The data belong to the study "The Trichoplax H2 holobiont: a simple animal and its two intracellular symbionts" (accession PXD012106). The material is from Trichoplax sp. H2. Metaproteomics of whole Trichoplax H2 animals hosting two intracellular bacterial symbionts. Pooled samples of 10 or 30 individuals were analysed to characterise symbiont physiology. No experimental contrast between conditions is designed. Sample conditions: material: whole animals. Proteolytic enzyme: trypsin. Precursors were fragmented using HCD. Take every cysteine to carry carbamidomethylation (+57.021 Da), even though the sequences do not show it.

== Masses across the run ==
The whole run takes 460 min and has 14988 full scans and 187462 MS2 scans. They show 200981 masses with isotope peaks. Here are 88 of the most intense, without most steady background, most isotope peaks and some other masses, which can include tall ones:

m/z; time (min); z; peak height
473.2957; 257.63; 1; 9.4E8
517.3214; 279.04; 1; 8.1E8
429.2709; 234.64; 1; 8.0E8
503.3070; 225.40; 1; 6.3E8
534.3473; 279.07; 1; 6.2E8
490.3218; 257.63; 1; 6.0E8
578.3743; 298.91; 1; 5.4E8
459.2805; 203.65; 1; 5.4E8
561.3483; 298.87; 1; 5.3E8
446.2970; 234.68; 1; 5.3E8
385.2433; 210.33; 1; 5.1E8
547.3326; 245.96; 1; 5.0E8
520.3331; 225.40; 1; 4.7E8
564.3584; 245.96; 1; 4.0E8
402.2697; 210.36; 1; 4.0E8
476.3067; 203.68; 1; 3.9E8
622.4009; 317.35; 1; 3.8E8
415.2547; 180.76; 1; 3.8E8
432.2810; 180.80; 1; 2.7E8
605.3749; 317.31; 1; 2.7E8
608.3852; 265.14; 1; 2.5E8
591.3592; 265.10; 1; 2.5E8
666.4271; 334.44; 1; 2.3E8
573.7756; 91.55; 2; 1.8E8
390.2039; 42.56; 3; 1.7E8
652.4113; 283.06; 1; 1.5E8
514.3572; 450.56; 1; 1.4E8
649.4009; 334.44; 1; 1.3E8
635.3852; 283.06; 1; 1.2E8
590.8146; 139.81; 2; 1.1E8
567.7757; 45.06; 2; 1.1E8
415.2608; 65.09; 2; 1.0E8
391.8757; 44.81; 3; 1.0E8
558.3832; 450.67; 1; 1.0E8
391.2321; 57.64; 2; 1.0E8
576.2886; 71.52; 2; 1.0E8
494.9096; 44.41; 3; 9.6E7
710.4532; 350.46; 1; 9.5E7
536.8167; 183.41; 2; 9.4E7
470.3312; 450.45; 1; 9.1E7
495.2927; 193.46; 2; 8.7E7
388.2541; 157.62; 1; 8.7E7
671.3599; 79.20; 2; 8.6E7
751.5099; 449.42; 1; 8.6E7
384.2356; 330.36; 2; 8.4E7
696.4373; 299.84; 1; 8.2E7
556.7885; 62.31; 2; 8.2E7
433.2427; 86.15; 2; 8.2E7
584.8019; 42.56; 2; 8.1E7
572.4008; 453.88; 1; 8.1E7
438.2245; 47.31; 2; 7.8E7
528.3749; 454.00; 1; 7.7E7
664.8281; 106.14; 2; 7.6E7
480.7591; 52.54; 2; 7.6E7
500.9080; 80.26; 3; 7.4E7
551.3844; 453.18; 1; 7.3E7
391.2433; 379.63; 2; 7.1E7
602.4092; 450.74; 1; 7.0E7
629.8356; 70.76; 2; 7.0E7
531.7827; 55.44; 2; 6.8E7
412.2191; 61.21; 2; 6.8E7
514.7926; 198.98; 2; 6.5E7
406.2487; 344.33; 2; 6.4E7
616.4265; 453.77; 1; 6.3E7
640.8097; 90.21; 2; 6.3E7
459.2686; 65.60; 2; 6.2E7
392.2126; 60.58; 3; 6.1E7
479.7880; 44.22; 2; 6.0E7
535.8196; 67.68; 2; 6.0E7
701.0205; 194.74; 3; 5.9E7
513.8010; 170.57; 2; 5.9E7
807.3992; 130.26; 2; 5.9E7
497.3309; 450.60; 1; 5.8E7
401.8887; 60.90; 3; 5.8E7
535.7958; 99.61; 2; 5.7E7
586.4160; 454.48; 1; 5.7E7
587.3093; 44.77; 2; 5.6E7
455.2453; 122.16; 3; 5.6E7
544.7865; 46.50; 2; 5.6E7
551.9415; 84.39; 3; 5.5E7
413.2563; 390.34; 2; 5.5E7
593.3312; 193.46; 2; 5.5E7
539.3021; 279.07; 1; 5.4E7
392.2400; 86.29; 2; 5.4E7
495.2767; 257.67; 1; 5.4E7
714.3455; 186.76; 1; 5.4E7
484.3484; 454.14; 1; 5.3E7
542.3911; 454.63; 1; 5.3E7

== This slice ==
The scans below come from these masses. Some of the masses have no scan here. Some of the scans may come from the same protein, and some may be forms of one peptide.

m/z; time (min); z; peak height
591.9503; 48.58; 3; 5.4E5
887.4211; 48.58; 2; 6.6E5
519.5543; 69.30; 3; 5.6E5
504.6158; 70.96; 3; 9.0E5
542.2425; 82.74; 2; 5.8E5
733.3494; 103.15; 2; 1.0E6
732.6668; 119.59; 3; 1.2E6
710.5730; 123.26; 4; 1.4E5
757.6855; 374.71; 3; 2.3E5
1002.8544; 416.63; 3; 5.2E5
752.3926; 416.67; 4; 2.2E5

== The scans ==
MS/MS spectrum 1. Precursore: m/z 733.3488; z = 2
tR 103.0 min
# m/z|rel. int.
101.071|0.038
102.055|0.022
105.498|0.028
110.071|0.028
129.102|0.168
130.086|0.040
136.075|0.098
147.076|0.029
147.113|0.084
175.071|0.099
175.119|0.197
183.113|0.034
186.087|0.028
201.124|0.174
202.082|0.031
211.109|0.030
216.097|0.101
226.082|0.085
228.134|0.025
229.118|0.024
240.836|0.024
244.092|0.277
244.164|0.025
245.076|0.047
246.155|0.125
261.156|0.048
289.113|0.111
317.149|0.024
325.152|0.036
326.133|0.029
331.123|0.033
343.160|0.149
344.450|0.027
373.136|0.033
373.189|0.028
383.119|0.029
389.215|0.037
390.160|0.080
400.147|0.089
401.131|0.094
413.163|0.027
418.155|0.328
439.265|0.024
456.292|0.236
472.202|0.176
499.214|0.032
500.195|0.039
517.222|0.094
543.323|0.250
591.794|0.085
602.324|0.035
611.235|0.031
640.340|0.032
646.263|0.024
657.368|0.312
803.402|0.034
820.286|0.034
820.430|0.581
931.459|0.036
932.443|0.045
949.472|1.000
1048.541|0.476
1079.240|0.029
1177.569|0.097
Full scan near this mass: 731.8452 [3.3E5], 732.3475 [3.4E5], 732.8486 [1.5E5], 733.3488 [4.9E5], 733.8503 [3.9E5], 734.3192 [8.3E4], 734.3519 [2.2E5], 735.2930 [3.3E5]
Suggested sequence: SSNEVEYNSPIAR
Chance of being right: 0.99
Could also be: none in contention
Source protein: FHA domain-containing protein (TRIADDRAFT_53967, B3RMJ2, Trichoplax adhaerens)
Labelled peaks: 102.055 imm. E, 136.075 imm. Y, 147.076 a2, 175.071 b2, 175.119 y1, 201.124 int EV-CO, 202.082 int SN, 211.109 int EV-H2O, 216.097 int NE-CO, 226.082 int NE-H2O, 229.118 int EV, 244.092 int NE, 246.155 y2, 289.113 b3, 325.152 int NEV-H2O, 331.123 int SNE, 343.160 int NEV, 390.160 a4, 400.147 b4-H2O, 401.131 b4-NH3, 418.155 b4, 439.265 y4-NH3, 456.292 y4, 472.202 int NEVE, 499.214 b5-H2O, 500.195 b5-NH3, 517.222 b5, 543.323 y5, 640.340 y6-NH3, 646.263 b6, 657.368 y6, 803.402 y7-NH3, 820.430 y7, 931.459 y8-H2O, 932.443 y8-NH3, 949.472 y8, 1048.541 y9, 1177.569 y10

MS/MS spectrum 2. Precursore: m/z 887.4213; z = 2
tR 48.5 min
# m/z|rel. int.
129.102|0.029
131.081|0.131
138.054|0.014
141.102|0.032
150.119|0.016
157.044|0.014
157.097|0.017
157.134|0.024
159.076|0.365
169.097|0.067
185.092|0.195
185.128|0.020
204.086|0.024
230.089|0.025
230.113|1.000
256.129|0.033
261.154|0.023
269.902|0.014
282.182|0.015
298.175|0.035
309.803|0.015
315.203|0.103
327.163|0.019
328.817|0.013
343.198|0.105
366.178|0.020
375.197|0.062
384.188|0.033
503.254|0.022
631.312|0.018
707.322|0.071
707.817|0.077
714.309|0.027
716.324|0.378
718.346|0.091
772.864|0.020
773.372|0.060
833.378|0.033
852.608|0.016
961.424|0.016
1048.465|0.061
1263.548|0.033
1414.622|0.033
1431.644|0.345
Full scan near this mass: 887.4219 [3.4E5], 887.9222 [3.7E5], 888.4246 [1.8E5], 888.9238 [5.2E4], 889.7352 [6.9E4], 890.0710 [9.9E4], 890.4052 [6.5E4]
Suggested sequence: SAALPASQSQDSQQNNK
Chance of being right: 0.99
Could also be: none in contention
Source protein: FHA domain-containing protein (TRIADDRAFT_53967, B3RMJ2, Trichoplax adhaerens)
Labelled peaks: 129.102 y1-H2O, 131.081 a2, 141.102 int PA-CO, 157.134 int AL-CO, 159.076 b2, 169.097 int PA, 185.128 int AL, 230.113 b3, 256.129 int PAS, 261.154 y2, 282.182 int ALP, 315.203 a4, 343.198 b4, 375.197 y3, 384.188 int PASQ, 503.254 y4, 631.312 y5, 707.322 y13-H2O++, 707.817 y13-NH3++, 716.324 y13++, 718.346 y6, 772.864 y14++, 833.378 y7, 961.424 y8, 1048.465 y9, 1263.548 y11, 1414.622 y13-NH3, 1431.644 y13

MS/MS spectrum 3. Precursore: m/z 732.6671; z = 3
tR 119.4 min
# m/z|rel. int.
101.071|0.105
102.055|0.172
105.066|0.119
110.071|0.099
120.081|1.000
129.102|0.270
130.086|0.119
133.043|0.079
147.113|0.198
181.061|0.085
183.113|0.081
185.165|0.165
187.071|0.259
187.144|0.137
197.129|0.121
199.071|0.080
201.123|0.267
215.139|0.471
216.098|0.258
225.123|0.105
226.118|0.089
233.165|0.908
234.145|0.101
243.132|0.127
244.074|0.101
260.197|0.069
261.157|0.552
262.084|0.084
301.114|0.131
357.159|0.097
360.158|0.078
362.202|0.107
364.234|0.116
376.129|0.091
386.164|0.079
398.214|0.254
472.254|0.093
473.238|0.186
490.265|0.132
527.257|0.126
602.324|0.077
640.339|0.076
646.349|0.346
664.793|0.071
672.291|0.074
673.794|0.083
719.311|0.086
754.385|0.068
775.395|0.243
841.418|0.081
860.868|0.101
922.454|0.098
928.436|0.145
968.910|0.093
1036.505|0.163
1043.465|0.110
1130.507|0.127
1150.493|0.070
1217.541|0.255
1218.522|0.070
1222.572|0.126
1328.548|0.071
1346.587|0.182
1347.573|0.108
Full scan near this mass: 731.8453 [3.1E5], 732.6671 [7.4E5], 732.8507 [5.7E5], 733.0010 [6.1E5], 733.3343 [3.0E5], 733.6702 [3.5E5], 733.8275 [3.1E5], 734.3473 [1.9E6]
Suggested sequence: LFSQCTIESSDSSNLEHNK
Chance of being right: 0.99
Could also be: none in contention
Source protein: CHCH domain-containing protein (TRIADDRAFT_34521, B3RIB9, Trichoplax adhaerens)
Labelled peaks: 101.071 imm. Q, 102.055 imm. E, 110.071 imm. H, 120.081 imm. F, 129.102 y1-H2O, 130.086 y1-NH3, 133.043 imm. C(cam), 147.113 y1, 187.144 int TI-CO, 197.129 int TI-H2O, 215.139 int TI, 216.098 int SQ, 225.123 int IE-H2O, 233.165 a2, 243.132 int IE, 244.074 int CT-H2O, 261.157 b2, 262.084 int CT, 376.129 int SQC, 398.214 y3, 527.257 y4, 640.339 y5, 664.793 y12-H2O++, 673.794 y12++, 719.311 b6-H2O, 754.385 y6, 841.418 y7, 860.868 y15++, 928.436 y8, 1043.465 y9, 1130.507 y10, 1217.541 y11, 1328.548 y12-H2O, 1346.587 y12

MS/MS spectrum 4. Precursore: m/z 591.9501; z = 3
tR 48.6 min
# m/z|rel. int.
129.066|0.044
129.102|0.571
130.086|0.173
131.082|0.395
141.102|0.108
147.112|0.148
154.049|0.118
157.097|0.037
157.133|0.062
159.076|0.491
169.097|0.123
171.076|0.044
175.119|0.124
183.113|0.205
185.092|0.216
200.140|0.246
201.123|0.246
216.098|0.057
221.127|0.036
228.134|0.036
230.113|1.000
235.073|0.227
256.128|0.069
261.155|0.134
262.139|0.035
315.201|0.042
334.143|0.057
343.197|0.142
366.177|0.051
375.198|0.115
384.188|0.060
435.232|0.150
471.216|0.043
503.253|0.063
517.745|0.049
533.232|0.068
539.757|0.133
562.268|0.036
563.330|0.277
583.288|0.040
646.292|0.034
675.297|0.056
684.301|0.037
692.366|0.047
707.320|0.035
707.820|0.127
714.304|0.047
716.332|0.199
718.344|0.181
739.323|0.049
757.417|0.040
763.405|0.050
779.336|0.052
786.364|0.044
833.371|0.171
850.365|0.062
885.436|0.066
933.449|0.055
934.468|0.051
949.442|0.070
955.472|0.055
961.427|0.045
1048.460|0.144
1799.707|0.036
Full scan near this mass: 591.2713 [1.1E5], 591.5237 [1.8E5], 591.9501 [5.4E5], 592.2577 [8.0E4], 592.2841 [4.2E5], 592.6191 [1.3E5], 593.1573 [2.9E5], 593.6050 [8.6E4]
Same neutral mass as scan 2, at another charge and at about the same time. The peaks in common include scan 2's y2, y3, y4, y6, y7, y8, y9 and y13++.
Suggested sequence: SAALPASQSQDSQQNNK
Chance of being right: 0.99
Could also be: none in contention
Source protein: FHA domain-containing protein (TRIADDRAFT_53967, B3RMJ2, Trichoplax adhaerens)
Labelled peaks: 129.102 y1-H2O, 130.086 y1-NH3, 131.082 y2++, 141.102 int PA-CO, 147.112 y1, 159.076 b2, 169.097 int PA, 216.098 int SQ, 230.113 b3, 256.128 int PAS, 261.155 y2, 315.201 a4, 343.197 b4, 375.198 y3, 384.188 int PASQ, 471.216 int PASQS, 503.253 y4, 707.320 y13-H2O++, 707.820 y13-NH3++, 716.332 y13++, 718.344 y6, 833.371 y7, 961.427 y8, 1048.460 y9

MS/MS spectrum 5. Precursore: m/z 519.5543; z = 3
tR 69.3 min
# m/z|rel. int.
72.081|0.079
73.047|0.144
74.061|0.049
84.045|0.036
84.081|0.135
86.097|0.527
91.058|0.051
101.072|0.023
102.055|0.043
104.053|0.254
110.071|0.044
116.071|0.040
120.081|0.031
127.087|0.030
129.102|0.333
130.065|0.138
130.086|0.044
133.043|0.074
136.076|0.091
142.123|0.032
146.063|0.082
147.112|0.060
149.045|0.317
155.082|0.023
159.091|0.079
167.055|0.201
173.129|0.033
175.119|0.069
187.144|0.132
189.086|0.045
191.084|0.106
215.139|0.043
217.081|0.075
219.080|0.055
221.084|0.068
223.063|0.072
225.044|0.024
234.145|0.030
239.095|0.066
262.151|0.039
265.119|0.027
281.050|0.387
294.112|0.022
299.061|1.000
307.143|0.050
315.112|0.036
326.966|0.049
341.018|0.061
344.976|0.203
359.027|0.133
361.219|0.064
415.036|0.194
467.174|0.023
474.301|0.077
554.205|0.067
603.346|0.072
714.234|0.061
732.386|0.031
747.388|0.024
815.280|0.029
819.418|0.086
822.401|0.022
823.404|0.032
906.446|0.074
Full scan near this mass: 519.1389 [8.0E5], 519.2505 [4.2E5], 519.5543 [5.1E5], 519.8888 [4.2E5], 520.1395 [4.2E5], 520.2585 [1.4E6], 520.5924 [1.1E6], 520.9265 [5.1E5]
Suggested sequence: IKGPCWTCSCCK
Chance of being right: 0.90
Could also be: none in contention
Source protein: Phospholipid scramblase (TRIADDRAFT_24229, B3RTR3, Trichoplax adhaerens)
Labelled peaks: 74.061 y1++, 84.081 imm. K-NH3, 86.097 imm. L/I, 129.102 y1-H2O, 130.086 y1-NH3, 133.043 imm. C(cam), 147.112 y1, 159.091 imm. W, 307.143 y2, 467.174 y3, 554.205 y4, 714.234 y5, 815.280 y6

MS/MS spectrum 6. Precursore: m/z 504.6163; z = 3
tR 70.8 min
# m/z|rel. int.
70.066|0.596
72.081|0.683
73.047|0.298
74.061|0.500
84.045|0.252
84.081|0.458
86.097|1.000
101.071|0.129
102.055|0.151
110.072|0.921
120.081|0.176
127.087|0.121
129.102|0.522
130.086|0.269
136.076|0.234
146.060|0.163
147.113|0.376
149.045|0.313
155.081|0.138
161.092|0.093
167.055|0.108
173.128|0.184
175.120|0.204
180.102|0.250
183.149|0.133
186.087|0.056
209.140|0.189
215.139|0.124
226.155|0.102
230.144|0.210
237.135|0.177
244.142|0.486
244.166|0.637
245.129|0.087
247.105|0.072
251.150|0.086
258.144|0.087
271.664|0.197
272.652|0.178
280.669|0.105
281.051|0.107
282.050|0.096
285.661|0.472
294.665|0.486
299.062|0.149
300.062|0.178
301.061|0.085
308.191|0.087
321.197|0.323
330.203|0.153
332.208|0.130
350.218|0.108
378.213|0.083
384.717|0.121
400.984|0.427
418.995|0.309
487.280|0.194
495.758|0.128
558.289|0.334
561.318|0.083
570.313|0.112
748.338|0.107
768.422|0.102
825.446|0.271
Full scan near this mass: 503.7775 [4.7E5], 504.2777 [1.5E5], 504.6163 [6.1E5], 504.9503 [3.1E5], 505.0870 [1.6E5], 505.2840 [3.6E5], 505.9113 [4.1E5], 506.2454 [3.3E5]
Suggested sequence: HVIHTVGPIGQEPK
Chance of being right: 0.99
Could also be: none in contention
Source protein: Macro domain-containing protein (TRIADDRAFT_27195, B3RZ54, Trichoplax adhaerens)
Labelled peaks: 70.066 imm. P, 72.081 imm. V, 74.061 y1++, 84.045 imm. E-H2O, 84.081 imm. K-NH3, 86.097 imm. L/I, 101.071 imm. Q, 102.055 imm. E, 110.072 imm. H, 127.087 int GP-CO, 129.102 y1-H2O, 130.086 y1-NH3, 147.113 y1, 155.081 int GP, 186.087 int GQ, 209.140 a2, 226.155 y2-H2O, 237.135 b2, 244.142 b4++, 244.166 y2, 251.150 int IH, 258.144 int TVG, 285.661 b5-H2O++, 294.665 b5++, 332.208 b3-H2O, 350.218 b3, 384.717 y7++, 487.280 b4, 558.289 y5, 561.318 b11-H2O++, 570.313 b11++, 768.422 y7, 825.446 y8

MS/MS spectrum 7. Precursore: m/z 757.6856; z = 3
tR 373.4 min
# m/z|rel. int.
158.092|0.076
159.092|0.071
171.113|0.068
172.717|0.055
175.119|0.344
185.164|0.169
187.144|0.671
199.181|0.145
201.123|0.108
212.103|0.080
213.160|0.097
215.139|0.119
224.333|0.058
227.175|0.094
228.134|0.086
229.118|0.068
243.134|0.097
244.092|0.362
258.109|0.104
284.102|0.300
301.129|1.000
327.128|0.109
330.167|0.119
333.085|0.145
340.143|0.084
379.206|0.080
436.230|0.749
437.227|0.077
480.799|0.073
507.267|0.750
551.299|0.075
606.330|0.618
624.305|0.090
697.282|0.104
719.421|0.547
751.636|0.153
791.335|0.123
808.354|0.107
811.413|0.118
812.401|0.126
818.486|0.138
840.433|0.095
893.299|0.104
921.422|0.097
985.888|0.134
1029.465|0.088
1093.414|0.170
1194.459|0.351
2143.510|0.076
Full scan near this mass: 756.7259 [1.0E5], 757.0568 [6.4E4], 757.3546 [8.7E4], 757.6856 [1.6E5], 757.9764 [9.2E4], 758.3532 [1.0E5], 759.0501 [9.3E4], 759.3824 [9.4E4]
Suggested sequence: unidentified

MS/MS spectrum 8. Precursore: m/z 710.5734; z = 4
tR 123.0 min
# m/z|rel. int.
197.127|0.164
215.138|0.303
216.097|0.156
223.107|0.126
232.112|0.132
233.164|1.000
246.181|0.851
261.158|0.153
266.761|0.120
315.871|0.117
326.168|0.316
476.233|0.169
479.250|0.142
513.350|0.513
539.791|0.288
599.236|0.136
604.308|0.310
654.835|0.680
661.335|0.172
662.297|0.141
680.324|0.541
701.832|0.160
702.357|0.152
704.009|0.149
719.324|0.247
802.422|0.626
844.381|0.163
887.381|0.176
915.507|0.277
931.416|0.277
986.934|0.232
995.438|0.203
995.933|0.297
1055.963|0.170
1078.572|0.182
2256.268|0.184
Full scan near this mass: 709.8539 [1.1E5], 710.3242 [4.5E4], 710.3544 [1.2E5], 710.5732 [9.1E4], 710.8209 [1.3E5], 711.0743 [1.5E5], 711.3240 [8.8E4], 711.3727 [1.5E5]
Suggested sequence: LFSQCTIESSDSSNLEHNKAN(+0.98)DDVK
Chance of being right: 0.85
Could also be: none in contention
Source protein: CHCH domain-containing protein (TRIADDRAFT_34521, B3RIB9, Trichoplax adhaerens)
Labelled peaks: 233.164 a2, 246.181 y2, 261.158 b2, 476.233 y4, 662.297 y6, 719.324 b6-H2O, 995.438 y18++, 995.933 y18++ 13C

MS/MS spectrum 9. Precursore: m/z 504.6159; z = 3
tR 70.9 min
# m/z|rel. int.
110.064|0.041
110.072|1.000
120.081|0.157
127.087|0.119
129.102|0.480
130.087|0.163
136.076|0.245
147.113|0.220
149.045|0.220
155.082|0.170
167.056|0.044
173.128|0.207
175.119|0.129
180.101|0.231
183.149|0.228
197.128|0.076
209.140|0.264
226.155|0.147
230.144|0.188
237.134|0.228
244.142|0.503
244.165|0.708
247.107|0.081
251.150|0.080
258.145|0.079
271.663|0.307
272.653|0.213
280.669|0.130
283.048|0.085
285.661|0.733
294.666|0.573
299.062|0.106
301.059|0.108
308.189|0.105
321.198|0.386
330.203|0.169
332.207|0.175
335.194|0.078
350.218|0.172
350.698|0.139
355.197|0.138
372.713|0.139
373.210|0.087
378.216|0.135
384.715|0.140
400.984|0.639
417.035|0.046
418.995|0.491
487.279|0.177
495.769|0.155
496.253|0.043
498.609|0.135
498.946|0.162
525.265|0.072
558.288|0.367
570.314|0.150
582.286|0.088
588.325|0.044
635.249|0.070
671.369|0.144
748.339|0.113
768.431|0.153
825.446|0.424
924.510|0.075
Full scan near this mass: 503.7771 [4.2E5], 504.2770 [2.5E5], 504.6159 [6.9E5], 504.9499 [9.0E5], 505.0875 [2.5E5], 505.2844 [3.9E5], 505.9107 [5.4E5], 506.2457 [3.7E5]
The same precursor as scan 6 and at about the same time. Recurring here: that scan's b5++, b11++, y1, y2, y5, y7, y7++ and y8.
Suggested sequence: HVIHTVGPIGQEPK
Chance of being right: 0.99
Could also be: none in contention
Source protein: Macro domain-containing protein (TRIADDRAFT_27195, B3RZ54, Trichoplax adhaerens)
Labelled peaks: 110.064 b2-H2O++, 110.072 imm. H, 127.087 int GP-CO, 129.102 y1-H2O, 130.087 y1-NH3, 147.113 y1, 155.082 int GP, 209.140 a2, 226.155 y2-H2O, 237.134 b2, 244.142 b4++, 244.165 y2, 251.150 int IH, 258.145 int TVG, 285.661 b5-H2O++, 294.666 b5++, 332.207 b3-H2O, 335.194 b6-H2O++, 350.218 b3, 355.197 y3-H2O, 372.713 b7++, 373.210 y3, 384.715 y7++, 487.279 b4, 498.609 precursor-H2O+++, 498.946 precursor-NH3+++, 525.265 int PIGQE, 558.288 y5, 570.314 b11++, 588.325 b5, 671.369 y6, 768.431 y7, 825.446 y8, 924.510 y9

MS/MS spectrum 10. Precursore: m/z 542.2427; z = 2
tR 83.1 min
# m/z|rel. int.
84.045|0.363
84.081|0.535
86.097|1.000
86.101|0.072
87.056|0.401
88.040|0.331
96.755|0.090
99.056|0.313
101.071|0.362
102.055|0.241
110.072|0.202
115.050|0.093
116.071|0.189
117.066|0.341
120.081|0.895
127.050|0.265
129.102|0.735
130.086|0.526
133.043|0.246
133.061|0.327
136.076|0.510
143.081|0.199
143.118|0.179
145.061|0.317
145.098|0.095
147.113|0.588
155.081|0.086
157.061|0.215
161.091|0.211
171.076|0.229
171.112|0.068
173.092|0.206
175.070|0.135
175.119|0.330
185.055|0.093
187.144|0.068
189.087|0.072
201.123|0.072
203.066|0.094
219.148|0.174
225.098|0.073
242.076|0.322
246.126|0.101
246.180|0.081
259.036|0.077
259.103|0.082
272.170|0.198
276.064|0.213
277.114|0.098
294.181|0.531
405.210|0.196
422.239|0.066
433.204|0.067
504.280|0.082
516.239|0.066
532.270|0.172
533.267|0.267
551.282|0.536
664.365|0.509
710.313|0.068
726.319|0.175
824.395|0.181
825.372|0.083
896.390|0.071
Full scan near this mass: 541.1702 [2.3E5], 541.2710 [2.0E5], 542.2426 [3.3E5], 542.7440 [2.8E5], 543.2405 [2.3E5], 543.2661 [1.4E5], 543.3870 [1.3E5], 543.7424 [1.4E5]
Suggested sequence: GSDCIEQFK
Chance of being right: 0.99
Could also be: none in contention
Source protein: CHCH domain-containing protein (TRIADDRAFT_34521, B3RIB9, Trichoplax adhaerens)
Labelled peaks: 84.045 imm. E-H2O, 84.081 imm. K-NH3, 86.097 imm. L/I, 88.040 imm. D, 101.071 imm. Q, 102.055 imm. E, 117.066 a2, 120.081 imm. F, 127.050 b2-H2O, 129.102 y1-H2O, 130.086 y1-NH3, 133.043 imm. C(cam), 145.061 b2, 147.113 y1, 175.070 int SD-CO, 185.055 int SD-H2O, 203.066 int SD, 242.076 b3-H2O, 276.064 int DC, 294.181 y2, 405.210 y3-NH3, 422.239 y3, 533.267 y4-H2O, 551.282 y4, 664.365 y5, 824.395 y6

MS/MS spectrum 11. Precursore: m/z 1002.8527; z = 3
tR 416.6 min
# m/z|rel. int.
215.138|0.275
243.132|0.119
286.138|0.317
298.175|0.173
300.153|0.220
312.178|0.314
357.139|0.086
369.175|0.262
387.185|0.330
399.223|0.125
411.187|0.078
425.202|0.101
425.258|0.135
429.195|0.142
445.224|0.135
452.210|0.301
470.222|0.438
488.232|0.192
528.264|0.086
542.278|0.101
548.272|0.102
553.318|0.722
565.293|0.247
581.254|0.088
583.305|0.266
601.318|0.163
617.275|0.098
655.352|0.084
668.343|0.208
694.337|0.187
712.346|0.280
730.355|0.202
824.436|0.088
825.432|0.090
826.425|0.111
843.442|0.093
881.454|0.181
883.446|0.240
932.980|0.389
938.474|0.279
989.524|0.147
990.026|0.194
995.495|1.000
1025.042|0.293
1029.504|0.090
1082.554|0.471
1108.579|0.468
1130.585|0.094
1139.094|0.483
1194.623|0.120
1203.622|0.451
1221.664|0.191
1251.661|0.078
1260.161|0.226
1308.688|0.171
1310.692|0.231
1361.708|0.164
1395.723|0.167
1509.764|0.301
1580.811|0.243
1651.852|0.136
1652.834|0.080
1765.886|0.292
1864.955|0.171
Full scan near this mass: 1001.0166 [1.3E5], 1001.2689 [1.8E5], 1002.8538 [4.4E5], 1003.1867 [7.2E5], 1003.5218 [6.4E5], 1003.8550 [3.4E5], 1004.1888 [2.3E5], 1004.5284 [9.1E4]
Suggested sequence: GDITTLEIDAIVNAANSSLLGGGGVDGAIHR
Chance of being right: 0.99
Could also be: none in contention
Source protein: Macro domain-containing protein (TRIADDRAFT_27195, B3RZ54, Trichoplax adhaerens)
Labelled peaks: 215.138 int IT, 243.132 int LE, 286.138 b3, 300.153 int IDA, 312.178 y2, 369.175 b4-H2O, 387.185 b4, 399.223 int DAIV, 425.258 y3, 429.195 int EIDA, 445.224 int TTLE, 470.222 b5-H2O, 488.232 b5, 553.318 y5, 583.305 b6-H2O, 601.318 b6, 668.343 y6, 712.346 b7-H2O, 730.355 b7, 824.436 y8, 825.432 b8-H2O, 826.425 y18++, 843.442 b8, 881.454 y9, 883.446 y19++, 932.980 y20++, 938.474 y10, 989.524 y21++, 990.026 y21++ 13C, 995.495 y11, 1025.042 y22++, 1029.504 b10, 1082.554 y23++, 1108.579 y12, 1130.585 y24-NH3++, 1139.094 y24++, 1194.623 y25-H2O++, 1203.622 y25++, 1221.664 y13, 1260.161 y26++, 1308.688 y14, 1310.692 y27++, 1395.723 y15, 1509.764 y16, 1580.811 y17, 1651.852 y18, 1765.886 y19, 1864.955 y20

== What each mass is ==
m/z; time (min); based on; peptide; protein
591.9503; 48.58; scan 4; SAALPASQSQDSQQNNK; FHA domain-containing protein (B3RMJ2)
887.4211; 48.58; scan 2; SAALPASQSQDSQQNNK; FHA domain-containing protein (B3RMJ2)
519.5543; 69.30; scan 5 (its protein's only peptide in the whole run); IKGPCWTCSCCK; Phospholipid scramblase (B3RTR3) (rests on one peptide)
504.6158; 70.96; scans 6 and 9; HVIHTVGPIGQEPK; Macro domain-containing protein (B3RZ54)
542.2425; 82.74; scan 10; GSDCIEQFK; CHCH domain-containing protein (B3RIB9)
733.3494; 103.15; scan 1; SSNEVEYNSPIAR; FHA domain-containing protein (B3RMJ2)
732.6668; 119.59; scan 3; LFSQCTIESSDSSNLEHNK; CHCH domain-containing protein (B3RIB9)
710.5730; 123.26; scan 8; LFSQCTIESSDSSNLEHNKAN(+0.98)DDVK; CHCH domain-containing protein (B3RIB9)
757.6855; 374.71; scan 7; no label; -
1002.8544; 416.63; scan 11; GDITTLEIDAIVNAANSSLLGGGGVDGAIHR; Macro domain-containing protein (B3RZ54)
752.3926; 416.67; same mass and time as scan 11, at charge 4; GDITTLEIDAIVNAANSSLLGGGGVDGAIHR; Macro domain-containing protein (B3RZ54)

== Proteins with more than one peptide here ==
- Scans 1, 2 and 4: 2 peptides of FHA domain-containing protein (TRIADDRAFT_53967, B3RMJ2, Trichoplax adhaerens). These scans cover residues 38-50 and 162-178 of its 224 residues.
- Scans 3, 8 and 10: 3 peptides of CHCH domain-containing protein (TRIADDRAFT_34521, B3RIB9, Trichoplax adhaerens). These scans cover residues 81-114 of its 114 residues.
- Scans 6, 9 and 11: 2 peptides of Macro domain-containing protein (TRIADDRAFT_27195, B3RZ54, Trichoplax adhaerens). These scans cover residues 7-37 and 70-83 of its 179 residues.